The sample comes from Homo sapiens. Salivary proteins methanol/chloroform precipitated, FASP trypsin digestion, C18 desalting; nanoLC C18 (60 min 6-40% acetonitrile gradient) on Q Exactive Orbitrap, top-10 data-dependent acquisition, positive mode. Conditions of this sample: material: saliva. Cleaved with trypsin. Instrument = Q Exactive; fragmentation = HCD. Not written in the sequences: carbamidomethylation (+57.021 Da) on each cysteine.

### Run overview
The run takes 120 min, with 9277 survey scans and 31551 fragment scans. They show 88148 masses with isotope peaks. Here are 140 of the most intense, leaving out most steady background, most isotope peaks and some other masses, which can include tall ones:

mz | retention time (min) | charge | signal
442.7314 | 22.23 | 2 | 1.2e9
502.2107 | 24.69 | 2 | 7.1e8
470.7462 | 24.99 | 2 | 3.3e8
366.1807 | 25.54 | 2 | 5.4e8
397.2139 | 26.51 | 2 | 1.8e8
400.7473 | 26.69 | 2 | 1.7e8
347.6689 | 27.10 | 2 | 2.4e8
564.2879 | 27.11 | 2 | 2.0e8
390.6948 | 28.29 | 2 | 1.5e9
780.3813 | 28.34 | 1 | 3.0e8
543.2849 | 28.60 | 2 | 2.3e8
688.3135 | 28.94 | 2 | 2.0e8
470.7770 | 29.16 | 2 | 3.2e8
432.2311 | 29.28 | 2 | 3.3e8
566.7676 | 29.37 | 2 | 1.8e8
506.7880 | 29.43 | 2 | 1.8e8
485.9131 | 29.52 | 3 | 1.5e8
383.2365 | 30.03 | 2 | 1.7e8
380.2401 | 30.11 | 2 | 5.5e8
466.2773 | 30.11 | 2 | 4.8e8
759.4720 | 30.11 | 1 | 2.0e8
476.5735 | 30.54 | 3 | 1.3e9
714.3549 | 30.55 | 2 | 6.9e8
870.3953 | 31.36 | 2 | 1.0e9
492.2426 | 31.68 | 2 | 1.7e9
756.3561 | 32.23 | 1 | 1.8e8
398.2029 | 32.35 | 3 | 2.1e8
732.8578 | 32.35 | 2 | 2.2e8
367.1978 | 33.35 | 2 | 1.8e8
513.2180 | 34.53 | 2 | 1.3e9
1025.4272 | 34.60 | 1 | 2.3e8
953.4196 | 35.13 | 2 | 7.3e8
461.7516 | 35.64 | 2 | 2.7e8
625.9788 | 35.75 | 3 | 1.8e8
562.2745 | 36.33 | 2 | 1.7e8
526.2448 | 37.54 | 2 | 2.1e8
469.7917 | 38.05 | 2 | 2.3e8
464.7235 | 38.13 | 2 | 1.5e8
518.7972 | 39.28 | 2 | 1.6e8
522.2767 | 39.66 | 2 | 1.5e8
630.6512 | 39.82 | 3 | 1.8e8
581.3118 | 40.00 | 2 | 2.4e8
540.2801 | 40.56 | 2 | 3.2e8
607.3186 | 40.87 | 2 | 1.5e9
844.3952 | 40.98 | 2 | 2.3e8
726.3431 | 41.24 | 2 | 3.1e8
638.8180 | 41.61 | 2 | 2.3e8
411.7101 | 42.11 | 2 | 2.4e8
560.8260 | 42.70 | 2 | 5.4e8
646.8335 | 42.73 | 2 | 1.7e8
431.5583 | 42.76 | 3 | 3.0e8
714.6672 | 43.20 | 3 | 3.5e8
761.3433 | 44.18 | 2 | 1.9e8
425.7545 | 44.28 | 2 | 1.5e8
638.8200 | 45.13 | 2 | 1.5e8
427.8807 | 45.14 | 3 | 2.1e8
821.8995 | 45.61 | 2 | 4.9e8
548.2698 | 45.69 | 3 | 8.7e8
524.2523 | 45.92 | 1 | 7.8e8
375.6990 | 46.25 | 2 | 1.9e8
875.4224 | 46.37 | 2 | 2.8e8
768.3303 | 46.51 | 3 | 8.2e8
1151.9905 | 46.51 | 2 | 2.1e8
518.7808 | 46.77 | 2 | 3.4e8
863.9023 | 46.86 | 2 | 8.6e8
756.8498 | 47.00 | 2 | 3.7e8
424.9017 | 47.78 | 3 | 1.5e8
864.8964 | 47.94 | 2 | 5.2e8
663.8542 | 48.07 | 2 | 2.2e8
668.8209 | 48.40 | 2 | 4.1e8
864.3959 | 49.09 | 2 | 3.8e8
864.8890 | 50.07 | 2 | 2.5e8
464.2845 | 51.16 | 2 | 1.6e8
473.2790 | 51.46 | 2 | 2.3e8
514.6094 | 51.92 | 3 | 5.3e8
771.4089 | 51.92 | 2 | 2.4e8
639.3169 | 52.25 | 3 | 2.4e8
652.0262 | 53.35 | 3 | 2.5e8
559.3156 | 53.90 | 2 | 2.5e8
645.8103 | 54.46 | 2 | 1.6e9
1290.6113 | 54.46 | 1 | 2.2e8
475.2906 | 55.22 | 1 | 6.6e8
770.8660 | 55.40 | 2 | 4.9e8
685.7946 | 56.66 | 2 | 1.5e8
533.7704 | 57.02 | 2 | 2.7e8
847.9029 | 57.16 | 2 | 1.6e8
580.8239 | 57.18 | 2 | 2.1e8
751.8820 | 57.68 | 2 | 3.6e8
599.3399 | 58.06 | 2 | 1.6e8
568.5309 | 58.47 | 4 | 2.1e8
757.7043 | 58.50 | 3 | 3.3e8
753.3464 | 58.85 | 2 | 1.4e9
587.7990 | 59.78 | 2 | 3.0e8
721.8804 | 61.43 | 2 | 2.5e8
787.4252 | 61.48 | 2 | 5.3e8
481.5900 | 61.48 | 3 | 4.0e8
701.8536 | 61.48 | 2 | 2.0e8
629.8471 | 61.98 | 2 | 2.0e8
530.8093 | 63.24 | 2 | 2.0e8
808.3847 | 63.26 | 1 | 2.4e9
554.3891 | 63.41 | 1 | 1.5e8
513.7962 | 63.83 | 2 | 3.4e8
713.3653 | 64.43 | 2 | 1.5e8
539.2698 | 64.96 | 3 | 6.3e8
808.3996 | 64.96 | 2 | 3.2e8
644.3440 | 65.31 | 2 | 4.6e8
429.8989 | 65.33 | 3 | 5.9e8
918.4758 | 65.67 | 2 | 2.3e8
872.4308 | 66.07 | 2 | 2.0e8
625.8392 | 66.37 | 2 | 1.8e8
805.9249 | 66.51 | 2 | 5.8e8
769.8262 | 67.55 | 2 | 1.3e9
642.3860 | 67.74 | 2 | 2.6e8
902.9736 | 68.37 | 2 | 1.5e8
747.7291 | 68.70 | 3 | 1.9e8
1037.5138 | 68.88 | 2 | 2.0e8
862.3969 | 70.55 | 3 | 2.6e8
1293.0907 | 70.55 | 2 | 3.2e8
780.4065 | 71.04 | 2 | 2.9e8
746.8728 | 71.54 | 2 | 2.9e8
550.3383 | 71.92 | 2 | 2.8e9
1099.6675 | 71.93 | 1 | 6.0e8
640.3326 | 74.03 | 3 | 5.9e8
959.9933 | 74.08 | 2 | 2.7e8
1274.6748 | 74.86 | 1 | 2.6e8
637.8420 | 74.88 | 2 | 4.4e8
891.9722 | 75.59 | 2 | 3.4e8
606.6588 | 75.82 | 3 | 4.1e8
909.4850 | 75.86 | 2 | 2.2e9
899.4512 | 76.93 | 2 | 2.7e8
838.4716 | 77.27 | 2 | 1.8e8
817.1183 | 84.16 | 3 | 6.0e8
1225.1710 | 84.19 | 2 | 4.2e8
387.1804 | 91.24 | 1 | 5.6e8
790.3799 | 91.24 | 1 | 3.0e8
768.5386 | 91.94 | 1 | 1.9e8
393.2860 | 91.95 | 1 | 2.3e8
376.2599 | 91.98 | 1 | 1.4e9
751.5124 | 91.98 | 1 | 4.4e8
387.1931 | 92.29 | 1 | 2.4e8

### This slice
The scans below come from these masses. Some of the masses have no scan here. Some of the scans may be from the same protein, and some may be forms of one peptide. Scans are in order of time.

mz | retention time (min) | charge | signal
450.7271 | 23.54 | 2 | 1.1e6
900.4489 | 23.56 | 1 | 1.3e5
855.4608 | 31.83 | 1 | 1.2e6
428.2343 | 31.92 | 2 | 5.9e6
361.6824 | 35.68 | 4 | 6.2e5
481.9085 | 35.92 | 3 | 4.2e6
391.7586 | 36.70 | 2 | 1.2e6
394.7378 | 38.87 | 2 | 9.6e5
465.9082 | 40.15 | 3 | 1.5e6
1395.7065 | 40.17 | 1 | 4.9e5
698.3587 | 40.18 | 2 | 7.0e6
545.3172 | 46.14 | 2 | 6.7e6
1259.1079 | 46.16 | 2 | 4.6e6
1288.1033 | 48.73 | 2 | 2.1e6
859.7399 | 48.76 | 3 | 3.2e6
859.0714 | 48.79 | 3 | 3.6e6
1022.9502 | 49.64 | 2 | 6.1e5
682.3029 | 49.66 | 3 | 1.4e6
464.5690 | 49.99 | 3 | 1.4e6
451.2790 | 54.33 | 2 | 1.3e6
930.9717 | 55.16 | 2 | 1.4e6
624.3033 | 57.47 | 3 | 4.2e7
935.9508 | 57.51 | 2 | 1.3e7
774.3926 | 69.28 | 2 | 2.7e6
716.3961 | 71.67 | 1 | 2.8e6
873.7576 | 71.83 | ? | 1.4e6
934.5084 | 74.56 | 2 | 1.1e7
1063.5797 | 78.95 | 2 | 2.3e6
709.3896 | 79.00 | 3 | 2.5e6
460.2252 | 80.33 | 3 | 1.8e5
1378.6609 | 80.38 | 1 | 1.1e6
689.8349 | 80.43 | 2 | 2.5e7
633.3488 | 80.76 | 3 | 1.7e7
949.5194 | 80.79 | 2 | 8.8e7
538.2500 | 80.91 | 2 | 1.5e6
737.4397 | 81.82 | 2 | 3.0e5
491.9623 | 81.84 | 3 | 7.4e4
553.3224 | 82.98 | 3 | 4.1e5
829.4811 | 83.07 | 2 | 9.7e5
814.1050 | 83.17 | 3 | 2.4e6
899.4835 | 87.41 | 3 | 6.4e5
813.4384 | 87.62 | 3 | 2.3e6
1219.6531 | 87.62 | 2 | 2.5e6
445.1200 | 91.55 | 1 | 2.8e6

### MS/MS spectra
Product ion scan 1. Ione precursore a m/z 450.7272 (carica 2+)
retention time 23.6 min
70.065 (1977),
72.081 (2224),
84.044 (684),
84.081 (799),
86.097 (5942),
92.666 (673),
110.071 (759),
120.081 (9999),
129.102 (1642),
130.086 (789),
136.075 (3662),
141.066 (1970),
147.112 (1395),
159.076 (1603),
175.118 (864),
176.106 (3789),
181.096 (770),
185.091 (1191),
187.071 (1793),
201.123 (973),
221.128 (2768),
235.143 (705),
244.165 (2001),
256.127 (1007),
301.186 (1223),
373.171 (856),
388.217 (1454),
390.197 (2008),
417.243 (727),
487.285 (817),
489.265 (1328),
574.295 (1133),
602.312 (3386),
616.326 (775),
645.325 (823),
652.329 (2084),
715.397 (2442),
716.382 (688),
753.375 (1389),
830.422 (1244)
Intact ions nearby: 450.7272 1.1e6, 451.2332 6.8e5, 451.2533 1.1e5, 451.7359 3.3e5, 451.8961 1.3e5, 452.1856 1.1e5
Top hit: FTYVNEK
Reliability: firm
Could also be: nothing close
Protein: Uridylate-specific endoribonuclease (ENDOU, P21128)
Peak annotations: 72.08 [immonium V]; 84.04 [immonium E-H2O]; 84.08 [immonium K-NH3]; 120.08 [immonium F]; 129.10 [y1-H2O]; 130.09 [y1-NH3]; 136.08 [immonium Y]; 147.11 [y1]; 221.13 [a2]; 373.17 [y3-NH3]; 390.20 [y3]; 489.27 [y4]; 652.33 [y5]; 753.38 [y6]

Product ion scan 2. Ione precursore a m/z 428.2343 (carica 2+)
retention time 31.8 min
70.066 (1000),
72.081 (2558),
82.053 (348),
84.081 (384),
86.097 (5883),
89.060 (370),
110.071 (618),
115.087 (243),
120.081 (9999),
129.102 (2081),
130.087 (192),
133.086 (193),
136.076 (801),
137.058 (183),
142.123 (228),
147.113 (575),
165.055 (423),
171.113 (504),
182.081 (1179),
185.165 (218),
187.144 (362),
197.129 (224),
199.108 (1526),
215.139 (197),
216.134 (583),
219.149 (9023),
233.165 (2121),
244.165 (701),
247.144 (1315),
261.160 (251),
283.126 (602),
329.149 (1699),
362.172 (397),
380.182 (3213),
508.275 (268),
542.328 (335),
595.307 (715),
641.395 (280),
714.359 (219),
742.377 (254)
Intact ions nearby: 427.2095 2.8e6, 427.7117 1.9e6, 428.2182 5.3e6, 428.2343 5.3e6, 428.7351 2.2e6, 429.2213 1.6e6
Top hit: LFSKPTY
Reliability: firm
Could also be: nothing close
Protein: Uridylate-specific endoribonuclease (ENDOU, P21128)
Peak annotations: 70.07 [immonium P]; 84.08 [immonium K-NH3]; 86.10 [immonium L/I]; 120.08 [immonium F]; 136.08 [immonium Y]; 171.11 [int. PT-CO]; 182.08 [y1]; 199.11 [int. PT]; 216.13 [int. SK]; 233.17 [a2]; 261.16 [b2]; 283.13 [y2]; 362.17 [y3-H2O]; 380.18 [y3]; 508.28 [y4]; 595.31 [y5]; 742.38 [y6]

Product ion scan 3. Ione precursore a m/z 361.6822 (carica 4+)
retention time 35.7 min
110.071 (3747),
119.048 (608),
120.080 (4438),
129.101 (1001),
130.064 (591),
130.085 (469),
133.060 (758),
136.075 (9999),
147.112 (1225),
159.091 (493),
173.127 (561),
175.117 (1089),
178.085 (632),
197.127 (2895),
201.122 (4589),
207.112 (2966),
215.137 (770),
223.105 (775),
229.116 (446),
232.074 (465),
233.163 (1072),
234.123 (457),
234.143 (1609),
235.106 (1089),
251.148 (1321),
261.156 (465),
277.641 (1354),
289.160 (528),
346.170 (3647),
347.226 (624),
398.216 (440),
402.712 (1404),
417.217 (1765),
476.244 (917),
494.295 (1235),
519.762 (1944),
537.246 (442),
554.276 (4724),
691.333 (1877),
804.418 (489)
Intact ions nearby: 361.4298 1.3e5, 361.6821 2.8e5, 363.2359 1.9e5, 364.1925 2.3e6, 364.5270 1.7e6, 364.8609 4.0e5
Top hit: ELYSFLHHQNR
Reliability: firm
Could also be: nothing close
Protein: Uridylate-specific endoribonuclease (ENDOU, P21128)
Peak annotations: 110.07 [immonium H]; 120.08 [immonium F]; 136.08 [immonium Y]; 175.12 [y1]; 207.11 [int. SF-CO]; 215.14 [a2]; 233.16 [int. FL-CO]; 235.11 [int. SF]; 251.15 [int. LH]; 261.16 [int. FL]; 277.64 [y4^2]; 289.16 [y2]; 346.17 [y5^2]; 398.22 [int. FLH]; 402.71 [y6^2]; 417.22 [y3]; 476.24 [y7^2]; 519.76 [y8^2]; 537.25 [y4-NH3]; 554.28 [y4]; 691.33 [y5]; 804.42 [y6]

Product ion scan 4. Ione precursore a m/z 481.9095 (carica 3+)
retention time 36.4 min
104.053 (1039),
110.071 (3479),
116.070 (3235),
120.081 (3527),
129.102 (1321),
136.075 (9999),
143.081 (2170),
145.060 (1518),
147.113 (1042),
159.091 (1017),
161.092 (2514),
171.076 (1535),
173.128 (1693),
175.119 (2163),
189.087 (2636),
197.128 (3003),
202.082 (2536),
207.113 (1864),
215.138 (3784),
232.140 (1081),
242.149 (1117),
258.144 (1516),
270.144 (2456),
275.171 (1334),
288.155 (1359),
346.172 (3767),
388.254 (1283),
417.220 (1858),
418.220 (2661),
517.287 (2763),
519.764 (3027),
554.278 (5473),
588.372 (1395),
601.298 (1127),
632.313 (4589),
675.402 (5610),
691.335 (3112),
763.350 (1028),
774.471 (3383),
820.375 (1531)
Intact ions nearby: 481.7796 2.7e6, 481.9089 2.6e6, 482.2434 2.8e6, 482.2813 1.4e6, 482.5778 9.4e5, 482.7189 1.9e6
The same neutral mass as scan 3, at another charge. Recurring here: scan 3's y1, y3, y4, y5, y5^2 and y8^2.
Top hit: ELYSFLHHQNR
Reliability: firm
Could also be: nothing close
Protein: Uridylate-specific endoribonuclease (ENDOU, P21128)
Peak annotations: 110.07 [immonium H]; 120.08 [immonium F]; 136.08 [immonium Y]; 175.12 [y1]; 215.14 [a2]; 346.17 [y5^2]; 417.22 [y3]; 519.76 [y8^2]; 554.28 [y4]; 601.30 [y9^2]; 691.34 [y5]
Probable second peptide in the scan: STVSSLLQK [z=2] - 147.11 [y1]; 189.09 [b2]; 275.17 [y2]; 288.16 [b3]; 388.25 [y3]; 588.37 [y5]; 675.40 [y6]; 774.47 [y7]

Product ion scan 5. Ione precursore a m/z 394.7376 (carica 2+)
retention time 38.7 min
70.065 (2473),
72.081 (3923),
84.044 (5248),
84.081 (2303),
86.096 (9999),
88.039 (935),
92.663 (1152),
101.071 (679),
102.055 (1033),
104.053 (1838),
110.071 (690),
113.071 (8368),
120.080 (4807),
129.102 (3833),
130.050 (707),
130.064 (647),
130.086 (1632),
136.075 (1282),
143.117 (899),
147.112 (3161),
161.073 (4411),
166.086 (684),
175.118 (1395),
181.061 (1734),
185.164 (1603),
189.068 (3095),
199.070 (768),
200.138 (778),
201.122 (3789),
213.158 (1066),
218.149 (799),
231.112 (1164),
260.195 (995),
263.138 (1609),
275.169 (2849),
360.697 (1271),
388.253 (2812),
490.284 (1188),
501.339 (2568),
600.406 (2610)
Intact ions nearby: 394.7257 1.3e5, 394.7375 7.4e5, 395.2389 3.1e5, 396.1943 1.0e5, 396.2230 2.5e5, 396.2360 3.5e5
Top hit: GMVLLGAK
Reliability: firm
Could also be: nothing close
Protein: Serpin B3 (SERPINB3, P29508) (or a close relative)
Peak annotations: 72.08 [immonium V]; 84.08 [immonium K-NH3]; 86.10 [immonium L/I]; 104.05 [immonium M]; 129.10 [y1-H2O]; 130.09 [y1-NH3]; 147.11 [y1]; 161.07 [a2]; 185.16 [int. VL-CO]; 189.07 [b2]; 200.14 [y2-H2O]; 201.12 [y2-NH3]; 213.16 [int. VL]; 218.15 [y2]; 275.17 [y3]; 388.25 [y4]; 501.34 [y5]; 600.41 [y6]

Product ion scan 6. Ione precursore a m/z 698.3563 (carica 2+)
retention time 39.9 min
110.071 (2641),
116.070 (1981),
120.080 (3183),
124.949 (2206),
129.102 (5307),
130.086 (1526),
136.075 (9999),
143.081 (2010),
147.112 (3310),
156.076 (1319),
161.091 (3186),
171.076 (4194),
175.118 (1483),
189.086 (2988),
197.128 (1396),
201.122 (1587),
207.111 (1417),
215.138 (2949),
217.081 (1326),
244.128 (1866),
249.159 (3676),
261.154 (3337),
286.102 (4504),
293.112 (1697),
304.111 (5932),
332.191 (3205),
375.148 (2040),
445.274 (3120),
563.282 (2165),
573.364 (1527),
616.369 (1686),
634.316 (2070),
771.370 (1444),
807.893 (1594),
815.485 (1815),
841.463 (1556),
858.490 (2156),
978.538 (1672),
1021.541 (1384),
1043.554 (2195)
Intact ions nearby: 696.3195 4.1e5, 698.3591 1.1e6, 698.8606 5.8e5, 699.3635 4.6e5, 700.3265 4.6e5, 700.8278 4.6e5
Top hit: STDAYELK(carb)IANK
Reliability: good
Could also be: nothing close
Protein: Serpin B3 (SERPINB3, P29508) (or a close relative)
Peak annotations: 129.10 [y1-H2O]; 130.09 [y1-NH3]; 136.08 [immonium Y]; 147.11 [y1]; 161.09 [a2]; 171.08 [b2-H2O]; 189.09 [b2]; 217.08 [int. TD]; 244.13 [y2-NH3]; 261.15 [y2]; 286.10 [b3-H2O]; 293.11 [int. YE]; 304.11 [b3]; 332.19 [y3]; 375.15 [b4]; 445.27 [y4]; 616.37 [y5]; 858.49 [y7]

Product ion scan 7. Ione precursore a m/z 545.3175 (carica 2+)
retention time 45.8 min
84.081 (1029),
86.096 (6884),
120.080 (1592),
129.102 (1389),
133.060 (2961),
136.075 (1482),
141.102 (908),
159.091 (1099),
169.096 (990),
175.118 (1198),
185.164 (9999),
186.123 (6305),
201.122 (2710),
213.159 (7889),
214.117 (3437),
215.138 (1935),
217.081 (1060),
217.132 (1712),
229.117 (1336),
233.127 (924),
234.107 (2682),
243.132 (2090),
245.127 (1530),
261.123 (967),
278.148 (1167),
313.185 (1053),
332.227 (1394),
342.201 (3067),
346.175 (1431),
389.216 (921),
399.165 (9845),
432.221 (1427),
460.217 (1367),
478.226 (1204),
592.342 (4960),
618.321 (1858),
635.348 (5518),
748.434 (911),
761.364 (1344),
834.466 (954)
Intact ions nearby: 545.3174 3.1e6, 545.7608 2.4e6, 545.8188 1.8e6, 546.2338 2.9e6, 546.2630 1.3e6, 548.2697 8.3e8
Top hit: VLEIPYK(carb)GK
Reliability: speculative
Could also be: nothing close
Protein: Serpin B3 (SERPINB3, P29508) (or a close relative), if the peptide is right
Peak annotations: 84.08 [immonium K-NH3]; 86.10 [immonium L/I]; 129.10 [y1-H2O]; 136.08 [immonium Y]; 185.16 [a2]; 186.12 [y2-H2O]; 213.16 [b2]; 342.20 [b3]; 432.22 [int. PYK(carb)]; 618.32 [y5-NH3]; 635.35 [y5]; 748.43 [y6]

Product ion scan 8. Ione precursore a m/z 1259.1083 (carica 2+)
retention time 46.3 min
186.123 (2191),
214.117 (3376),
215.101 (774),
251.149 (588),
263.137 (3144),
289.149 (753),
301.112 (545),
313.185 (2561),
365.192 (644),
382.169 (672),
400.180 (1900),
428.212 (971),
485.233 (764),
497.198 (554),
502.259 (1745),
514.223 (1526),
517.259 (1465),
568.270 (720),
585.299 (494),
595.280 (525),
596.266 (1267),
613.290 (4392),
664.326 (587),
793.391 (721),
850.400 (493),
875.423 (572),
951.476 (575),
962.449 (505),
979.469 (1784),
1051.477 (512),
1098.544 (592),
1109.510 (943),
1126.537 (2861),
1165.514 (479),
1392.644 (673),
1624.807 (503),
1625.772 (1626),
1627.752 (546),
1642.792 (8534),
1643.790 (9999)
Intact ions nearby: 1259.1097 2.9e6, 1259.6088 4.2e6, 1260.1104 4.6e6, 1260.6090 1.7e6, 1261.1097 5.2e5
Top hit: AALQGGGPPYGPPSTWSVSTMDALR at M+1
Reliability: tentative
Could also be: TVM(ox)EEMRALVSQCNLYMAARK, speculative; AALQ(deam)GGGPPYGPPSTWSVSTMDALR, speculative
Protein: Mesothelin (MSLN, Q13421), if the peptide is right
Peak annotations, taking the likeliest candidate: 793.39 [y7]; 875.42 [y8-NH3]; 951.48 [b11-H2O]; 962.45 [y9-NH3]; 979.47 [y9]; 1624.81 [b17]

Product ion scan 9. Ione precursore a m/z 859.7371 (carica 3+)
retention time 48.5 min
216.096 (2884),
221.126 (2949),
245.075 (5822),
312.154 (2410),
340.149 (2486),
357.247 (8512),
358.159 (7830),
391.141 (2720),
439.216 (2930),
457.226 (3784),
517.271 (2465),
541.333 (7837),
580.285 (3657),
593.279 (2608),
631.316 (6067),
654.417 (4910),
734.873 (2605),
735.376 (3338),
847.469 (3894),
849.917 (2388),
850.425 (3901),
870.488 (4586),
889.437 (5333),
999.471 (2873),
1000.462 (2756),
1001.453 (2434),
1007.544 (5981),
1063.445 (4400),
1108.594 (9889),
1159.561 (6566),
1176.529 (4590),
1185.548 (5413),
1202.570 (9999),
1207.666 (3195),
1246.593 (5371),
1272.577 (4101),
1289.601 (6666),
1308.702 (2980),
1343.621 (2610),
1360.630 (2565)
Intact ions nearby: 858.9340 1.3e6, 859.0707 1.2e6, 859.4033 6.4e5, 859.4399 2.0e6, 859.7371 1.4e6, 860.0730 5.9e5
Top hit: EDIVLNSQNCISPSETRN(deam)QVDR at M+2
Reliability: fair
Could also be: nothing close
Protein: Uridylate-specific endoribonuclease (ENDOU, P21128), if the peptide is right
Peak annotations: 245.08 [b2]; 340.15 [b3-H2O]; 358.16 [b3]; 439.22 [b4-H2O]; 457.23 [b4]; 517.27 [y4]; 593.28 [y10-NH3^2]; 889.44 [y7]; 1001.45 [y8-NH3]; 1185.55 [y10-NH3]; 1202.57 [y10]; 1272.58 [y11-NH3]; 1289.60 [y11]

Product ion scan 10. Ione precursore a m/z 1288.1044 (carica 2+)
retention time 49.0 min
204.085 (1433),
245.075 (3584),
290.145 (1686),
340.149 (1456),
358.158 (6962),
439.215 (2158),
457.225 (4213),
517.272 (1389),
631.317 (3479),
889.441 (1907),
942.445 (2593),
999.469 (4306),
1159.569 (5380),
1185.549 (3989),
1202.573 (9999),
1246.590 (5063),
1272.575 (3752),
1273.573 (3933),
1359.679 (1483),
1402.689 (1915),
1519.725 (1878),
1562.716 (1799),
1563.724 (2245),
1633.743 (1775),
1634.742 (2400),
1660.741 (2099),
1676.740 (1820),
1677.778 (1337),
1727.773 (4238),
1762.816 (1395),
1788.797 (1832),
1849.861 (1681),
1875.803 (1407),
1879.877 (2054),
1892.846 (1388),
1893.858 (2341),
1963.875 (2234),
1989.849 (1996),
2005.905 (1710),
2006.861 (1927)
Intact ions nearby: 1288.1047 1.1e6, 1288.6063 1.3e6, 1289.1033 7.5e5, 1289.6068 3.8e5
Top hit: EDIVLNSQNCISPSETR(cit)NQVDR
Reliability: good
Could also be: nothing close
Protein: Uridylate-specific endoribonuclease (ENDOU, P21128)
Peak annotations: 245.08 [b2]; 290.15 [y2]; 340.15 [b3-H2O]; 358.16 [b3]; 439.22 [b4-H2O]; 457.23 [b4]; 517.27 [y4]; 631.32 [y5]; 889.44 [y7]; 1185.55 [y10-NH3]; 1202.57 [y10]; 1272.58 [y11-NH3]; 1273.57 [y11-NH3 iso1]; 1402.69 [y12]; 1562.72 [y13]; 1563.72 [y13 iso1]; 1676.74 [y14]; 2005.91 [y17]

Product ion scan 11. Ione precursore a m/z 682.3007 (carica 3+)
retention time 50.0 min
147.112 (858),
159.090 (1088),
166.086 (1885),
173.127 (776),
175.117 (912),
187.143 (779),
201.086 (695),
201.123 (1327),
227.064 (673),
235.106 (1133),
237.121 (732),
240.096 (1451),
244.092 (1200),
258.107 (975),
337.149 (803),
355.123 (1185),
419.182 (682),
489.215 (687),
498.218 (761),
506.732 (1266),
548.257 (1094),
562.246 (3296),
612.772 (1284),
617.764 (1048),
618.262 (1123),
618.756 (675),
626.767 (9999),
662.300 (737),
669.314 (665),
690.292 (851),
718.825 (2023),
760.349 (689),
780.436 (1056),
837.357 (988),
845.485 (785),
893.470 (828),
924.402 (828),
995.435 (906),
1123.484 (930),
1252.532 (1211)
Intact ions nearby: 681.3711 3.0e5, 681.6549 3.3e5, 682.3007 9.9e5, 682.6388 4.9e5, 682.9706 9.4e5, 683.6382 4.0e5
Top hit: ATGHGEHFSAQELAEQDAF
Reliability: firm
Could also be: nothing close
Protein: Uridylate-specific endoribonuclease (ENDOU, P21128)
Peak annotations: 166.09 [y1]; 201.09 [int. AE]; 235.11 [int. FS]; 237.12 [y2]; 240.10 [int. QE-H2O]; 244.09 [int. QD]; 258.11 [int. QE]; 419.18 [b8^2]; 489.22 [b10-H2O^2]; 498.22 [b10^2]; 562.25 [b11^2]; 617.76 [b12-H2O^2]; 618.26 [b12-NH3^2]; 626.77 [b12^2]; 662.30 [a7]; 690.29 [b7]; 718.83 [b14^2]; 837.36 [b8]; 924.40 [b9]; 995.44 [b10]; 1123.48 [b11]; 1252.53 [b12]

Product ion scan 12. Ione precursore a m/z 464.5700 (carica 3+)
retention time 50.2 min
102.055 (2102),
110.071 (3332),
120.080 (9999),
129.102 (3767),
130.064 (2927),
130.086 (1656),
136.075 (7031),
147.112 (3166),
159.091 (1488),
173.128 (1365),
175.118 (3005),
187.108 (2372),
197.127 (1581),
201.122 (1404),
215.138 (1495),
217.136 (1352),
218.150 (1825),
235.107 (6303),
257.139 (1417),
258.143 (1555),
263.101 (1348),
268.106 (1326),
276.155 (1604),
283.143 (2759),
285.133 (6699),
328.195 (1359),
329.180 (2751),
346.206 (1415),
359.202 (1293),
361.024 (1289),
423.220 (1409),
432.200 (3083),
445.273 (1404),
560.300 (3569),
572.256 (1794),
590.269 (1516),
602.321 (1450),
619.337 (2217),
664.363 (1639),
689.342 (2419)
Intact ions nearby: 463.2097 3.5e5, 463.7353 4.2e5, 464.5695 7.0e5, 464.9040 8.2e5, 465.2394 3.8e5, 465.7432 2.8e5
Top hit: FHFASLEDVQAK
Reliability: firm
Could also be: nothing close
Protein: Serpin B3 (SERPINB3, P29508)
Peak annotations: 102.06 [immonium E]; 110.07 [immonium H]; 120.08 [immonium F]; 129.10 [y1-H2O]; 130.09 [y1-NH3]; 147.11 [y1]; 201.12 [y2-NH3]; 218.15 [y2]; 257.14 [a2]; 285.13 [b2]; 328.20 [y3-H2O]; 329.18 [y3-NH3]; 346.21 [y3]; 432.20 [b3]; 445.27 [y4]; 560.30 [y5]; 572.26 [b5-H2O]; 590.27 [b5]; 689.34 [y6]

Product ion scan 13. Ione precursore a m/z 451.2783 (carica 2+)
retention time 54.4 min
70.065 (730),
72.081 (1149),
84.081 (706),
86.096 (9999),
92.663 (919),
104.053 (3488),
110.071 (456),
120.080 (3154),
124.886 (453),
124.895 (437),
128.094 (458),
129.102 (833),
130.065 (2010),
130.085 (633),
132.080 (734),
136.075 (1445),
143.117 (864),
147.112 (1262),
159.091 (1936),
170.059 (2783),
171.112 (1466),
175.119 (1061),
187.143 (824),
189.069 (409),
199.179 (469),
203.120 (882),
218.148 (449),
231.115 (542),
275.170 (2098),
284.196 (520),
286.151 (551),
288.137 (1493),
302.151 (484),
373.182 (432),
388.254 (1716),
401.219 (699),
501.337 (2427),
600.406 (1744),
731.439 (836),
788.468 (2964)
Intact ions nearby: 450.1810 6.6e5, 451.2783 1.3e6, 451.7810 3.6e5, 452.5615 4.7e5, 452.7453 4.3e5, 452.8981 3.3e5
Relative to scan 5, this peptide measures about 113.08 Da heavier. The peaks in common include that scan's y1, y2, y3, y4, y5 and y6. Shifted by that mass: that scan's b2 to 302.15 (b3 here).
Top hit: LGMVLLGAK
Reliability: firm
Could also be: nothing close
Protein: Serpin B3 (SERPINB3, P29508) (or a close relative)
Peak annotations: 72.08 [immonium V]; 84.08 [immonium K-NH3]; 86.10 [immonium L/I]; 104.05 [immonium M]; 129.10 [y1-H2O]; 130.09 [y1-NH3]; 143.12 [a2]; 147.11 [y1]; 171.11 [b2]; 189.07 [int. GM]; 203.12 [int. MV-CO]; 218.15 [y2]; 231.12 [int. MV]; 275.17 [y3]; 284.20 [int. LLG]; 288.14 [int. GMV]; 302.15 [b3]; 388.25 [y4]; 401.22 [b4]; 501.34 [y5]; 600.41 [y6]; 731.44 [y7]; 788.47 [y8]

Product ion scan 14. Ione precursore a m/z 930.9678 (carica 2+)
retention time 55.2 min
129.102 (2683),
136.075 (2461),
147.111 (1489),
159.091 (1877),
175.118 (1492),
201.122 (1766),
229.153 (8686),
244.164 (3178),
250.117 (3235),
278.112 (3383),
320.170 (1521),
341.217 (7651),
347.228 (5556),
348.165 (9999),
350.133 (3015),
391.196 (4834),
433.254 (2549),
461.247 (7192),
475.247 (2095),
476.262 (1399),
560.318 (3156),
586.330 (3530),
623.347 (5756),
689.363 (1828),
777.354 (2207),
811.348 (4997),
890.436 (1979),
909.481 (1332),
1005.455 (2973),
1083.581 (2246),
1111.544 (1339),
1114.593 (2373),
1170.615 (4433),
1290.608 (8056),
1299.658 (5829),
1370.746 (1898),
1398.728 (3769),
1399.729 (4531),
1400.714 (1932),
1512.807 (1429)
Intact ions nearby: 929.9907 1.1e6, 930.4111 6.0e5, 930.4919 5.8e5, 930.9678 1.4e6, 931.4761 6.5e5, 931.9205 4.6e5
Top hit: NYLAWYQQK(carb)PGQPPK
Reliability: tentative
Could also be: nothing close
Protein: Immunoglobulin kappa variable 4-1 (IGKV4-1, P06312), if the peptide is right
Peak annotations: 129.10 [y1-H2O]; 136.08 [immonium Y]; 147.11 [y1]; 159.09 [immonium W]; 244.16 [y2]; 250.12 [a2]; 278.11 [b2]; 341.22 [y3]; 391.20 [b3]; 623.35 [y6]

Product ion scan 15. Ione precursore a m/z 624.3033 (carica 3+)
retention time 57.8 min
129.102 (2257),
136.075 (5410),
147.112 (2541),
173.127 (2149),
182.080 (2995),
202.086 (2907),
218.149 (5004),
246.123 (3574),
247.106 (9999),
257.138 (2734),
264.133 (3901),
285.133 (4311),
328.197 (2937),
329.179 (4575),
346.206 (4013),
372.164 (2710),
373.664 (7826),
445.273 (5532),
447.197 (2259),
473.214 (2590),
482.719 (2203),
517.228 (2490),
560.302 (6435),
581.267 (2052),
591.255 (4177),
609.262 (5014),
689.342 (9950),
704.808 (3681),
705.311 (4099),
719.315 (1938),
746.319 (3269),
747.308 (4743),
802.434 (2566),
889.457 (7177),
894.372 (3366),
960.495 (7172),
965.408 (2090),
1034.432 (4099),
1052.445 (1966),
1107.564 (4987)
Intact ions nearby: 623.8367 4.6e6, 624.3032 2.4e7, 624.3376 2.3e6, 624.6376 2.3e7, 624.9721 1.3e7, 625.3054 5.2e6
Relative to scan 12, this peptide measures about 479.20 Da heavier. The peaks in common include scan 12's y1, y2, y3, y4, y5 and y6.
Top hit: QYTSFHFASLEDVQAK
Reliability: firm
Could also be: nothing close
Protein: Serpin B3 (SERPINB3, P29508)
Peak annotations: 129.10 [y1-H2O]; 136.08 [immonium Y]; 147.11 [y1]; 218.15 [y2]; 257.14 [int. FH-CO]; 264.13 [a2]; 285.13 [int. FH]; 328.20 [y3-H2O]; 329.18 [y3-NH3]; 346.21 [y3]; 372.16 [int. SFH]; 373.66 [b6-H2O^2]; 445.27 [y4]; 447.20 [b7-H2O^2]; 473.21 [int. TSFH]; 482.72 [b8-H2O^2]; 560.30 [y5]; 609.26 [b5-H2O]; 689.34 [y6]; 704.81 [b12-H2O^2]; 705.31 [b12-H2O^2 iso1]; 746.32 [b6-H2O]; 747.31 [b6-NH3]; 802.43 [y7]; 889.46 [y8]; 894.37 [b7-NH3]; 960.50 [y9]; 965.41 [b8-NH3]; 1052.45 [b9-NH3]; 1107.56 [y10]

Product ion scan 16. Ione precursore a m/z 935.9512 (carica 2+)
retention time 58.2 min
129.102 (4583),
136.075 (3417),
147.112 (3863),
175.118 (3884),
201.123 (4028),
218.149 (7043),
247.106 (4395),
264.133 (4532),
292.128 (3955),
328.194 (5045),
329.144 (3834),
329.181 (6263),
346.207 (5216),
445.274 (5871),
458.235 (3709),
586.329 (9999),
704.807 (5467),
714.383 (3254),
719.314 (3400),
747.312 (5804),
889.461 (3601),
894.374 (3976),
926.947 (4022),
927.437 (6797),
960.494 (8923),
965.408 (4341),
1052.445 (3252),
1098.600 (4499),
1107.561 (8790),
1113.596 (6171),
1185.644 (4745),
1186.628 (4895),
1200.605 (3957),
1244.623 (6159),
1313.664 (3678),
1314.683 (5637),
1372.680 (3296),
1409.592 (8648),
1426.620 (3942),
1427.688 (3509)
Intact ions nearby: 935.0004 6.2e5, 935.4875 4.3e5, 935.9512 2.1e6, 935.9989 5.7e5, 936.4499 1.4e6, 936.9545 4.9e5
The same neutral mass as scan 15, at another charge and at about the same time. Shared peaks include that scan's y1, y2, y3, y4, y8, y9 and y10.
Top hit: QYTSFHFASLEDVQAK
Reliability: firm
Could also be: nothing close
Protein: Serpin B3 (SERPINB3, P29508)
Peak annotations: 129.10 [y1-H2O]; 136.08 [immonium Y]; 147.11 [y1]; 201.12 [y2-NH3]; 218.15 [y2]; 264.13 [a2]; 292.13 [b2]; 328.19 [y3-H2O]; 329.18 [y3-NH3]; 346.21 [y3]; 445.27 [y4]; 704.81 [b12-H2O^2]; 747.31 [b6-NH3]; 889.46 [y8]; 894.37 [b7-NH3]; 926.95 [parent-H2O^2]; 927.44 [parent-NH3^2]; 960.49 [y9]; 965.41 [b8-NH3]; 1052.45 [b9-NH3]; 1107.56 [y10]; 1244.62 [y11]; 1409.59 [b12-NH3]; 1426.62 [b12]

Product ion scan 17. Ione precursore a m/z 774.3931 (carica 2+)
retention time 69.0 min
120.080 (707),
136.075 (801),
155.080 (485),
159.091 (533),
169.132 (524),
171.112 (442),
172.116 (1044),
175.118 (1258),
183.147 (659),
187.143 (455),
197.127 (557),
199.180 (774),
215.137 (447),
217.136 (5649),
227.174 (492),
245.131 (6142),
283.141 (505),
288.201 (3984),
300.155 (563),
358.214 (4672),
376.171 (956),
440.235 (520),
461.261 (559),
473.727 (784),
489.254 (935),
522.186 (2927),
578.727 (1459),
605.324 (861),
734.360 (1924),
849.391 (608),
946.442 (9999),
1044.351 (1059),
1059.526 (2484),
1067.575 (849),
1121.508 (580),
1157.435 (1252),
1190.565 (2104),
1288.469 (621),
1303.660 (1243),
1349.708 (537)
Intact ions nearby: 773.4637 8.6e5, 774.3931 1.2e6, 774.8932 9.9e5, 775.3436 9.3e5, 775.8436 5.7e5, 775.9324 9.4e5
Top hit: MIIMLPDETTDLR
Reliability: firm
Could also be: nothing close
Protein: Serpin B6 (SERPINB6, P35237)
Peak annotations: 175.12 [y1]; 199.18 [int. II-CO]; 217.14 [a2]; 227.17 [int. II]; 245.13 [b2]; 288.20 [y2]; 358.21 [b3]; 461.26 [a4]; 473.73 [y8^2]; 489.25 [b4]; 605.32 [y5]; 734.36 [y6]; 849.39 [y7]; 946.44 [y8]; 1059.53 [y9]; 1190.57 [y10]; 1303.66 [y11]

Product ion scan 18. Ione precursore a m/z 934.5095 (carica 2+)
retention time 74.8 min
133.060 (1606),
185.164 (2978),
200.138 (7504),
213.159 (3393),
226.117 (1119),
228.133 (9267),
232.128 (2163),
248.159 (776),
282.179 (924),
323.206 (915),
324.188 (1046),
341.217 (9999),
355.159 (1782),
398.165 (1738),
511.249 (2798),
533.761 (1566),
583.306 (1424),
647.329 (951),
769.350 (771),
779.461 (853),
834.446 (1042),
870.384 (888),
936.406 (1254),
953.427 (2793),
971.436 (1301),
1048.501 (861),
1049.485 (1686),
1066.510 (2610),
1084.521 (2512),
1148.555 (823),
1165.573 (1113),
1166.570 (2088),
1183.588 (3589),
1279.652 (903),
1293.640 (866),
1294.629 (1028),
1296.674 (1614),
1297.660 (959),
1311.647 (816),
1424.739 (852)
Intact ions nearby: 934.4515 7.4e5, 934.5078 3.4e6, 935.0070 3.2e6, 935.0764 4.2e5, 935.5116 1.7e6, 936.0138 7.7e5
Top hit: NLIPEGNIGSNTTLVLVN
Reliability: good
Could also be: nothing close
Protein: Serpin B3 (SERPINB3, P29508)
Peak annotations: 133.06 [y1]; 185.16 [int. LV-CO]; 200.14 [a2]; 213.16 [int. LV]; 228.13 [b2]; 232.13 [y2]; 323.21 [b3-H2O]; 324.19 [b3-NH3]; 341.22 [b3]; 398.17 [int. PEGN]; 511.25 [int. PEGNI]; 1293.64 [b13-H2O]; 1294.63 [b13-NH3]; 1311.65 [b13]; 1424.74 [b14]

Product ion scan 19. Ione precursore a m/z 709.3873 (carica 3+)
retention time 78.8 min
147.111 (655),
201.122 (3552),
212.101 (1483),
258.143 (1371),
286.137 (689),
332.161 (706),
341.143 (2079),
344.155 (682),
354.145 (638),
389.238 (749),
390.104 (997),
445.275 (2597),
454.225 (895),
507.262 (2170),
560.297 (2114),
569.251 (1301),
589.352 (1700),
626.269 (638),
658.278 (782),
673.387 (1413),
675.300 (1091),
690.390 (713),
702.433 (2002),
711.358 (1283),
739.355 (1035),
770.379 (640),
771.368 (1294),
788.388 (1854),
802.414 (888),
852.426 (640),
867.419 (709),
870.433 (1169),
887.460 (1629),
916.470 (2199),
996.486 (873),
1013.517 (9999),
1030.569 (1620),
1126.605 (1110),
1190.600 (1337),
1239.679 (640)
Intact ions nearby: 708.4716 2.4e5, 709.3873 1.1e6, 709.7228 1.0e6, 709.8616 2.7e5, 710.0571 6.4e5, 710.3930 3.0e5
Top hit: GK(carb)DLSMIVLLPNEIDGLQK
Reliability: fair
Could also be: (carb)-GKDLSMIVLLPNEIDGLQK, speculative
Protein: Serpin B3 (SERPINB3, P29508) (or a close relative)
Peak annotations, taking the likeliest candidate: 147.11 [y1]; 201.12 [int. LS]; 212.10 [b2-NH3]; 258.14 [y2-NH3]; 286.14 [int. IDG]; 332.16 [int. LSM]; 341.14 [int. PNE]; 344.16 [b3]; 445.28 [y4]; 454.23 [int. LPNE]; 507.26 [y9^2]; 560.30 [y5]; 569.25 [int. PNEID]; 626.27 [int. PNEIDG]; 658.28 [b6-NH3]; 673.39 [y6]; 675.30 [b6]; 770.38 [b7-H2O]; 771.37 [b7-NH3]; 788.39 [b7]; 802.41 [y7]; 870.43 [b8-NH3]; 887.46 [b8]; 916.47 [y8]; 996.49 [y9-NH3]; 1013.52 [y9]; 1126.61 [y10]; 1239.68 [y11]

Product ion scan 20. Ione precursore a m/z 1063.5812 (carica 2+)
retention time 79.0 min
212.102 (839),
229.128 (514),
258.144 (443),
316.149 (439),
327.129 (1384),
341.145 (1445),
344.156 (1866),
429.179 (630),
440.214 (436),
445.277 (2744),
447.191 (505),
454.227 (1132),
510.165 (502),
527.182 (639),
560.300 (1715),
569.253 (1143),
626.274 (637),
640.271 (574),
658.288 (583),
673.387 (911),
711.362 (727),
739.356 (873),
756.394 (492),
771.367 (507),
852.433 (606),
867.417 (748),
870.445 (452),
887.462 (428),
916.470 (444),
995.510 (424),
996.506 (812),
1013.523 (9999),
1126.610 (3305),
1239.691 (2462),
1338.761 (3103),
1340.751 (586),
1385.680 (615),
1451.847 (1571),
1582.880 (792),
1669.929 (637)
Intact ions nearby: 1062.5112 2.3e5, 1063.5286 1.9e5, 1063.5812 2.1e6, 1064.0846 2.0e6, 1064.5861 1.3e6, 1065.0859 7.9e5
Top hit: GK(carb)DLSMIVLLPNEIDGLQK
Reliability: good
Could also be: nothing close
Protein: Serpin B3 (SERPINB3, P29508) (or a close relative)
Peak annotations: 212.10 [b2-NH3]; 229.13 [b2]; 258.14 [y2-NH3]; 316.15 [int. DLS]; 327.13 [b3-NH3]; 341.15 [int. PNE]; 344.16 [b3]; 440.21 [b4-NH3]; 445.28 [y4]; 447.19 [int. DLSM]; 454.23 [int. LPNE]; 560.30 [y5]; 569.25 [int. PNEID]; 626.27 [int. PNEIDG]; 658.29 [b6-NH3]; 673.39 [y6]; 771.37 [b7-NH3]; 870.45 [b8-NH3]; 887.46 [b8]; 916.47 [y8]; 995.51 [y9-H2O]; 996.51 [y9-NH3]; 1013.52 [y9]; 1126.61 [y10]; 1239.69 [y11]; 1338.76 [y12]; 1451.85 [y13]; 1582.88 [y14]; 1669.93 [y15]

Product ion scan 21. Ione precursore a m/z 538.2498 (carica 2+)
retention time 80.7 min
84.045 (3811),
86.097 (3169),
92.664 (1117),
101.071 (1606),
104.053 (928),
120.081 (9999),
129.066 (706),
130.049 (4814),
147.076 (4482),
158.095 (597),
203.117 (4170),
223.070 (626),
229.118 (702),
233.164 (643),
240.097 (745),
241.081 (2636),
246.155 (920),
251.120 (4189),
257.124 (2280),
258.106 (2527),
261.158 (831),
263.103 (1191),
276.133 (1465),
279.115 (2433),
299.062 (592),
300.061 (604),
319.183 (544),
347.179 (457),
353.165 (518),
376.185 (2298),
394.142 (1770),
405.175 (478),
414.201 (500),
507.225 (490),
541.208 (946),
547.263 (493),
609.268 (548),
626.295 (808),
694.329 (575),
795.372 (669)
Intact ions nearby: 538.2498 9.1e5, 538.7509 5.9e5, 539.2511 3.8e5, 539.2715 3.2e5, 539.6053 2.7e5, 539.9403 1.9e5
Top hit: FMFDLFQQ
Reliability: fair
Could also be: nothing close
Protein: Serpin B3 (SERPINB3, P29508) (or a close relative), if the peptide is right
Peak annotations: 84.05 [immonium Q-NH3]; 86.10 [immonium L/I]; 101.07 [immonium Q]; 104.05 [immonium M]; 120.08 [immonium F]; 129.07 [y1-H2O]; 130.05 [y1-NH3]; 147.08 [y1]; 229.12 [int. DL]; 233.16 [int. LF-CO]; 251.12 [a2]; 257.12 [y2-H2O]; 258.11 [y2-NH3]; 261.16 [int. LF]; 263.10 [int. FD]; 276.13 [int. FQ]; 279.12 [b2]; 376.19 [int. FDL]; 394.14 [int. MFD]; 405.18 [y3-NH3]; 507.23 [int. MFDL]; 541.21 [b4]

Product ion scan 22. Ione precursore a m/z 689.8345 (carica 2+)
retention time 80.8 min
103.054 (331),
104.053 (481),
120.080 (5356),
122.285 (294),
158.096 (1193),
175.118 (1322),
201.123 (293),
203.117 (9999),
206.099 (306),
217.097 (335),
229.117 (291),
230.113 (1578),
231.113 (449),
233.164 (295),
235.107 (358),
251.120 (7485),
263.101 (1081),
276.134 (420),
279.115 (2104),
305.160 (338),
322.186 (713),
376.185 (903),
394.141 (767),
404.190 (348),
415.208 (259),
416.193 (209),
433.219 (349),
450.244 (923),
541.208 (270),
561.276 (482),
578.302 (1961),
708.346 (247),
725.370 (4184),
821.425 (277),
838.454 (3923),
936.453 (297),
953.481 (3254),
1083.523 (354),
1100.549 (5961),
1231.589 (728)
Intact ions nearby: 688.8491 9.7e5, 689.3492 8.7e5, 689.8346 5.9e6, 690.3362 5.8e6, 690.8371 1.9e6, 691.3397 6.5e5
Top hit: FMFDLFQQFR
Reliability: firm
Could also be: nothing close
Protein: Serpin B3 (SERPINB3, P29508) (or a close relative)
Peak annotations: 104.05 [immonium M]; 120.08 [immonium F]; 175.12 [y1]; 201.12 [int. DL-CO]; 229.12 [int. DL]; 235.11 [int. FD-CO]; 251.12 [a2]; 263.10 [int. FD]; 276.13 [int. FQ]; 279.12 [b2]; 305.16 [y2-NH3]; 322.19 [y2]; 376.19 [int. FDL]; 394.14 [int. MFD]; 404.19 [int. FQQ]; 433.22 [y3-NH3]; 450.24 [y3]; 541.21 [b4]; 561.28 [y4-NH3]; 578.30 [y4]; 708.35 [y5-NH3]; 725.37 [y5]; 821.43 [y6-NH3]; 838.45 [y6]; 936.45 [y7-NH3]; 953.48 [y7]; 1083.52 [y8-NH3]; 1100.55 [y8]; 1231.59 [y9]

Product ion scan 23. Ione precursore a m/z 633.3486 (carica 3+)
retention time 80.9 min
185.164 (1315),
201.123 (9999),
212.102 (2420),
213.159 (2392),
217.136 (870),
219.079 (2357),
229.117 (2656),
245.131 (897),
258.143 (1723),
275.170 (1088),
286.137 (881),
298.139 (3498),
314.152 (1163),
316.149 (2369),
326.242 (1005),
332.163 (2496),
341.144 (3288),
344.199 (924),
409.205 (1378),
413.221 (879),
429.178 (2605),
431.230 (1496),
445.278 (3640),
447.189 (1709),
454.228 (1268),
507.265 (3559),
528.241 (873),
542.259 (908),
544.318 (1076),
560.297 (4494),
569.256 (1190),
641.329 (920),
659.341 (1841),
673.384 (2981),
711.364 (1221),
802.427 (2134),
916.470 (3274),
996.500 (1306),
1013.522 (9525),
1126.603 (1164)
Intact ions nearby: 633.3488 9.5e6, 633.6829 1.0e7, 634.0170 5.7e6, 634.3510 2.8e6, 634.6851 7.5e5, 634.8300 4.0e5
Against scan 20, this peptide measures about 228.12 Da lighter. Shared peaks include scan 20's y4, y5, y6, y8, y9 and y10. Shifted by that mass: that scan's b8 to 659.34 (b6 here).
Top hit: DLSMIVLLPNEIDGLQK
Reliability: firm
Could also be: nothing close
Protein: Serpin B3 (SERPINB3, P29508) (or a close relative)
Peak annotations: 185.16 [int. IV-CO]; 201.12 [a2]; 212.10 [int. PN]; 213.16 [int. IV]; 217.14 [int. MI-CO]; 219.08 [int. SM]; 229.12 [b2]; 245.13 [int. MI]; 258.14 [y2-NH3]; 275.17 [y2]; 286.14 [int. IDG]; 298.14 [b3-H2O]; 314.15 [int. LSM-H2O]; 316.15 [b3]; 326.24 [int. IVL]; 332.16 [int. LSM]; 341.14 [int. PNE]; 344.20 [int. MIV]; 429.18 [b4-H2O]; 431.23 [int. SMIV]; 445.28 [y4]; 447.19 [b4]; 454.23 [int. LPNE]; 507.27 [y9^2]; 542.26 [b5-H2O]; 560.30 [y5]; 569.26 [int. PNEID]; 641.33 [b6-H2O]; 659.34 [b6]; 673.38 [y6]; 802.43 [y7]; 916.47 [y8]; 996.50 [y9-NH3]; 1013.52 [y9]; 1126.60 [y10]

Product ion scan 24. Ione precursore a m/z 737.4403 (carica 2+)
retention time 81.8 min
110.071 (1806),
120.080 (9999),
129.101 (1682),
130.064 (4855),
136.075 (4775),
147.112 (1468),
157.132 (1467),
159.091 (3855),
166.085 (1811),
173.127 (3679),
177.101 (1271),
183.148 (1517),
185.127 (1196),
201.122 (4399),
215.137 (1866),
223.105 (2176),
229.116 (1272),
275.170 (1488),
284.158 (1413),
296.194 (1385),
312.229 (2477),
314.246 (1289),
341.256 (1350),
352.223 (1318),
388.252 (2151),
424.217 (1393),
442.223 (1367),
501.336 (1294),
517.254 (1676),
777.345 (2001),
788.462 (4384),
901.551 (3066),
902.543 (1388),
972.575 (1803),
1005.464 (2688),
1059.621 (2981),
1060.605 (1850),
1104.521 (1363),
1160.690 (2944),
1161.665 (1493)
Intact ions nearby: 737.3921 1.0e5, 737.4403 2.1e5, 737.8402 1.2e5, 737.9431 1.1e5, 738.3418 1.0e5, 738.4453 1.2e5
Compared with scan 13, this peptide measures about 572.32 Da heavier. Recurring here: scan 13's y1, y3, y4, y5 and y8.
Top hit: ISITSALGMVLLGAK
Reliability: firm
Could also be: nothing close
Protein: Serpin B3 (SERPINB3, P29508) (or a close relative)
Peak annotations: 129.10 [y1-H2O]; 147.11 [y1]; 173.13 [a2]; 201.12 [b2]; 275.17 [y3]; 296.19 [b3-H2O]; 388.25 [y4]; 501.34 [y5]; 788.46 [y8]; 901.55 [y9]; 972.58 [y10]; 1059.62 [y11]

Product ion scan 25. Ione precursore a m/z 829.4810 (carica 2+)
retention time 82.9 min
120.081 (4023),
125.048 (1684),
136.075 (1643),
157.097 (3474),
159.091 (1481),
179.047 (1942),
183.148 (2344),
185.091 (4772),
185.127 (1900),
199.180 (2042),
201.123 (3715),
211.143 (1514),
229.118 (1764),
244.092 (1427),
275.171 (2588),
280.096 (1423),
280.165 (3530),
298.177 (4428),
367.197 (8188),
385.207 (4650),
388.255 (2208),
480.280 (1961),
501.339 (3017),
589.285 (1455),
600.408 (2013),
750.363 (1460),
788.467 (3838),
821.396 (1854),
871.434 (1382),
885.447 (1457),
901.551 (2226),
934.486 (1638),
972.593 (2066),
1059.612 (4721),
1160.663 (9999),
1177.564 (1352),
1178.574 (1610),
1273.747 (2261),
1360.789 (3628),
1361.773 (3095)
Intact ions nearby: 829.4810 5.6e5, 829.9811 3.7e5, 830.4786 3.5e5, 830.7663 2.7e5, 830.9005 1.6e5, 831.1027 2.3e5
Against scan 24, this peptide measures about 184.08 Da heavier. The peaks in common include scan 24's y3, y4, y5, y8, y9, y10 and y11. Shifted by that mass: that scan's b2 to 385.21 (b4 here).
Top hit: SPISITSALGMVLLGAK
Reliability: firm
Could also be: nothing close
Protein: Serpin B3 (SERPINB3, P29508) (or a close relative)
Peak annotations: 157.10 [a2]; 183.15 [int. PI-CO]; 185.09 [b2]; 185.13 [int. AL]; 201.12 [y2-NH3]; 211.14 [int. PI]; 275.17 [y3]; 280.17 [b3-H2O]; 298.18 [b3]; 367.20 [b4-H2O]; 385.21 [b4]; 388.26 [y4]; 480.28 [b5-H2O]; 501.34 [y5]; 600.41 [y6]; 788.47 [y8]; 901.55 [y9]; 972.59 [y10]; 1059.61 [y11]; 1160.66 [y12]; 1273.75 [y13]; 1360.79 [y14]

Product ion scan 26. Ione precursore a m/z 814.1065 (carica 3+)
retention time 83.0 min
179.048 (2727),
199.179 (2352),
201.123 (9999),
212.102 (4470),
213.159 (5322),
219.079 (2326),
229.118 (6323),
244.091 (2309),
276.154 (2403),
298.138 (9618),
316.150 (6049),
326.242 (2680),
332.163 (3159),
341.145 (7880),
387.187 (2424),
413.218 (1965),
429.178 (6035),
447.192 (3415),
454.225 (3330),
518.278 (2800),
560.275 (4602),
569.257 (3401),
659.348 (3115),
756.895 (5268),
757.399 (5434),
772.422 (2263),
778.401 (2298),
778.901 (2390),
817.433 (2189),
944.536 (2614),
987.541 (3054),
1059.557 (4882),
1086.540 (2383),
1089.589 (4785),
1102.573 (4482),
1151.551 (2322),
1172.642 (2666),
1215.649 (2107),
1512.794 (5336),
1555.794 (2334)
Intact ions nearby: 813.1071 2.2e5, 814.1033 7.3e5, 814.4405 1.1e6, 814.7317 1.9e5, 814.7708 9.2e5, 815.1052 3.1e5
Relative to scan 23, the neutral mass is about 542.27 Da heavier. Shared peaks include scan 23's b2, b3, b4 and b6. Shifted by that mass: that scan's y2 to 817.43 (y6 here), y4 to 987.54 (y8 here), y5 to 1102.57 (y9 here), y6 to 1215.65 (y10 here), y9 to 1555.79 (y13 here).
Top hit: DLSMIVLLPNEIDGLQK(carb)LEEK
Reliability: fair
Could also be: nothing close
Protein: Serpin B3 (SERPINB3, P29508) (or a close relative), if the peptide is right
Peak annotations: 201.12 [a2]; 212.10 [int. PN]; 213.16 [int. IV]; 219.08 [int. SM]; 229.12 [b2]; 244.09 [int. NE]; 276.15 [y2]; 298.14 [b3-H2O]; 316.15 [b3]; 326.24 [int. IVL]; 332.16 [int. LSM]; 341.15 [int. PNE]; 387.19 [y3-H2O]; 429.18 [b4-H2O]; 447.19 [b4]; 454.23 [int. LPNE]; 518.28 [y4]; 560.28 [b5]; 569.26 [int. PNEID]; 659.35 [b6]; 772.42 [b7]; 778.40 [y13^2]; 778.90 [y13^2 iso1]; 817.43 [y6]; 987.54 [y8]; 1102.57 [y9]; 1215.65 [y10]; 1555.79 [y13]

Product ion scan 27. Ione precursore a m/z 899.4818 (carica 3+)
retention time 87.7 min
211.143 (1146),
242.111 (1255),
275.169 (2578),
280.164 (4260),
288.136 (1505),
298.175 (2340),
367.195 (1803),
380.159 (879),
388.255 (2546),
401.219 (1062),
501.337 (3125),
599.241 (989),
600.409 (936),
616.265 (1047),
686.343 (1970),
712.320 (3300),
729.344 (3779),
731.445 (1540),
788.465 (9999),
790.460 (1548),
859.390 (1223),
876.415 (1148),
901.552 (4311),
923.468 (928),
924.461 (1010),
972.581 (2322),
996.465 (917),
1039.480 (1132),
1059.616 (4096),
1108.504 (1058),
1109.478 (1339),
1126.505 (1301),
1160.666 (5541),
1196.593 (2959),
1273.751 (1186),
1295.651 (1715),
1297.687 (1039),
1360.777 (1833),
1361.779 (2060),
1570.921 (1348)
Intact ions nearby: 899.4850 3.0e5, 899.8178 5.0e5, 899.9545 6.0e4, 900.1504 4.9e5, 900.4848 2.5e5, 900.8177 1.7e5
Relative to scan 25, the neutral mass is about 1038.48 Da heavier. The peaks in common include scan 25's y6, y8, y9, y10, y11, y12, y13 and y14.
Top hit: SK(carb)ENNIFYSPISITSALGMVLLGAK
Reliability: fair
Could also be: (carb)-SKENNIFYSPISITSALGMVLLGAK, speculative
Protein: Serpin B3 (SERPINB3, P29508) (or a close relative)
Peak annotations, taking the likeliest candidate: 211.14 [int. PI]; 242.11 [b2-NH3]; 275.17 [y3]; 280.16 [int. SPI-H2O]; 288.14 [int. GMV]; 298.18 [int. SPI]; 388.26 [y4]; 401.22 [int. LGMV]; 501.34 [y5]; 599.24 [b5-NH3]; 600.41 [y6]; 616.27 [b5]; 712.32 [b6-NH3]; 729.34 [b6]; 731.45 [y7]; 788.47 [y8]; 859.39 [b7-NH3]; 876.42 [b7]; 901.55 [y9]; 972.58 [y10]; 1039.48 [b8]; 1059.62 [y11]; 1108.50 [b9-H2O]; 1109.48 [b9-NH3]; 1126.51 [b9]; 1160.67 [y12]; 1273.75 [y13]; 1360.78 [y14]; 1361.78 [y14 iso1]; 1570.92 [y16]

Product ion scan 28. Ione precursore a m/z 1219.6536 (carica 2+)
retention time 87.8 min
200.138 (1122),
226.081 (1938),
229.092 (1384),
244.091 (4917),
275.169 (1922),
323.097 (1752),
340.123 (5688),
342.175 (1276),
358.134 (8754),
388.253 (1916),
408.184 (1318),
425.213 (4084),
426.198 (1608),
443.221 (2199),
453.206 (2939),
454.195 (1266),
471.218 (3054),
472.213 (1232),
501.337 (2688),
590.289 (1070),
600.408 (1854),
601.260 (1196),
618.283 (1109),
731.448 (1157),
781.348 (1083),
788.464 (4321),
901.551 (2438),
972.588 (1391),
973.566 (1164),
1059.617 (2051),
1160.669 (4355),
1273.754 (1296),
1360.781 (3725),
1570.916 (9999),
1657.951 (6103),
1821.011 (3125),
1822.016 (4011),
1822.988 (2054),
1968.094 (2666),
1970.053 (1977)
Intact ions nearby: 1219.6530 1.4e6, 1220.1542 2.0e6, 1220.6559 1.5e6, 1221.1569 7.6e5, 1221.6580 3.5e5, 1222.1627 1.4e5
Against scan 25, the neutral mass is about 780.35 Da heavier. Recurring here: scan 25's y6, y8, y9, y10, y11, y12, y13 and y14.
Top hit: ENNIFYSPISITSALGMVLLGAK
Reliability: firm
Could also be: nothing close
Protein: Serpin B3 (SERPINB3, P29508) (or a close relative)
Peak annotations: 200.14 [y2-H2O]; 226.08 [b2-H2O]; 229.09 [int. NN]; 244.09 [b2]; 275.17 [y3]; 340.12 [b3-H2O]; 342.18 [int. NNI]; 358.13 [b3]; 388.25 [y4]; 443.22 [a4]; 453.21 [b4-H2O]; 454.20 [b4-NH3]; 471.22 [b4]; 501.34 [y5]; 590.29 [a5]; 600.41 [y6]; 601.26 [b5-NH3]; 618.28 [b5]; 731.45 [y7]; 781.35 [b6]; 788.46 [y8]; 901.55 [y9]; 972.59 [y10]; 1059.62 [y11]; 1160.67 [y12]; 1273.75 [y13]; 1360.78 [y14]; 1570.92 [y16]; 1657.95 [y17]; 1821.01 [y18]; 1822.02 [y18 iso1]; 1968.09 [y19]

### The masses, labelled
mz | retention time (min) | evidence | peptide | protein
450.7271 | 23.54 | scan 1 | FTYVNEK | ENDOU
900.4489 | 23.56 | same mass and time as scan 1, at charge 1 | FTYVNEK | ENDOU
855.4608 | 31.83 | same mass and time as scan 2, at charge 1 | LFSKPTY | ENDOU
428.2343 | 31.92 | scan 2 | LFSKPTY | ENDOU
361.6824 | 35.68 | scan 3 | ELYSFLHHQNR | ENDOU
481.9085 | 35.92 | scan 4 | ELYSFLHHQNR | ENDOU
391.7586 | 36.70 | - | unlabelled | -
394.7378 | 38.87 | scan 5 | GMVLLGAK | SERPINB3 (or a close relative)
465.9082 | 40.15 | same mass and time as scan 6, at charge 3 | STDAYELK(carb)IANK | SERPINB3 (or a close relative)
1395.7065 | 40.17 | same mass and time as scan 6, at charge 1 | STDAYELK(carb)IANK | SERPINB3 (or a close relative)
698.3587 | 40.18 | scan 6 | STDAYELK(carb)IANK | SERPINB3 (or a close relative)
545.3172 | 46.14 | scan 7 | VLEIPYK(carb)GK (only a guess) | SERPINB3 (or a close relative), if the peptide is right
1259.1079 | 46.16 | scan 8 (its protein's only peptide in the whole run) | AALQGGGPPYGPPSTWSVSTMDALR at M+1 (only a guess) | MSLN, if the peptide is right (rests on one peptide)
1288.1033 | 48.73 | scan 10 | EDIVLNSQNCISPSETR(cit)NQVDR | ENDOU
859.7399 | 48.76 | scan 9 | EDIVLNSQNCISPSETRN(deam)QVDR at M+2 (uncertain) | ENDOU, if the peptide is right
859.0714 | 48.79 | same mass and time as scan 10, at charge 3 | EDIVLNSQNCISPSETR(cit)NQVDR | ENDOU
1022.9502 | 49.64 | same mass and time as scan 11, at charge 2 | ATGHGEHFSAQELAEQDAF | ENDOU
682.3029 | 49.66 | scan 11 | ATGHGEHFSAQELAEQDAF | ENDOU
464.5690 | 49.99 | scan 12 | FHFASLEDVQAK | SERPINB3
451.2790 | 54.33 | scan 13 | LGMVLLGAK | SERPINB3 (or a close relative)
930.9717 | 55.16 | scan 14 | NYLAWYQQK(carb)PGQPPK (uncertain) | IGKV4-1, if the peptide is right
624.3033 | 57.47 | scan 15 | QYTSFHFASLEDVQAK | SERPINB3
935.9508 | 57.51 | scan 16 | QYTSFHFASLEDVQAK | SERPINB3
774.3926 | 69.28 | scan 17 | MIIMLPDETTDLR | SERPINB6
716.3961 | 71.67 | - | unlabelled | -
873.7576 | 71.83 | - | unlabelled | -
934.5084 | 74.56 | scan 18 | NLIPEGNIGSNTTLVLVN | SERPINB3
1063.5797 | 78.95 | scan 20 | GK(carb)DLSMIVLLPNEIDGLQK | SERPINB3 (or a close relative)
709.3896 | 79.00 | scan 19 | GK(carb)DLSMIVLLPNEIDGLQK (site uncertain) | SERPINB3 (or a close relative)
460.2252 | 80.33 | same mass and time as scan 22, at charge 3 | FMFDLFQQFR | SERPINB3 (or a close relative)
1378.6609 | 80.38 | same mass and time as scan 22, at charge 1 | FMFDLFQQFR | SERPINB3 (or a close relative)
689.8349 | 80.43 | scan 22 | FMFDLFQQFR | SERPINB3 (or a close relative)
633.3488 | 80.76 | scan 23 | DLSMIVLLPNEIDGLQK | SERPINB3 (or a close relative)
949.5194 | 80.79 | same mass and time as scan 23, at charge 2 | DLSMIVLLPNEIDGLQK | SERPINB3 (or a close relative)
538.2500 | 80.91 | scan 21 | FMFDLFQQ (uncertain) | SERPINB3 (or a close relative), if the peptide is right
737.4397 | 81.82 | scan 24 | ISITSALGMVLLGAK | SERPINB3 (or a close relative)
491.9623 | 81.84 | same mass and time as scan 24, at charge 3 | ISITSALGMVLLGAK | SERPINB3 (or a close relative)
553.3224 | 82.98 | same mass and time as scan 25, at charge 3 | SPISITSALGMVLLGAK | SERPINB3 (or a close relative)
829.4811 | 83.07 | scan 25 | SPISITSALGMVLLGAK | SERPINB3 (or a close relative)
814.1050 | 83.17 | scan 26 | DLSMIVLLPNEIDGLQK(carb)LEEK (uncertain) | SERPINB3 (or a close relative), if the peptide is right
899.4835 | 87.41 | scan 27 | SK(carb)ENNIFYSPISITSALGMVLLGAK (site uncertain) | SERPINB3 (or a close relative)
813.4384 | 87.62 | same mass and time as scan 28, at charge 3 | ENNIFYSPISITSALGMVLLGAK | SERPINB3 (or a close relative)
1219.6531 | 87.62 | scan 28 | ENNIFYSPISITSALGMVLLGAK | SERPINB3 (or a close relative)
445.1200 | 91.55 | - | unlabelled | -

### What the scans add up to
- Scans 1, 2, 3, 4, 10 and 11: 5 peptides of Uridylate-specific endoribonuclease (ENDOU, P21128). These scans cover residues 159-180, 186-199, 212-230 and 242-252 of its 410 residues. Scan 9 may belong here too.
- Scans 5, 6, 12, 13, 15, 16, 18, 19, 20, 22, 23, 24, 25, 27 and 28: 13 peptides of Serpin B3 (SERPINB3, P29508). These scans cover residues 11-20, 22-46, 95-106, 161-178, 215-230 and 238-256 of its 390 residues. 10 of the peptides could also come from a close relative. Scans 7, 21 and 26 may belong here too.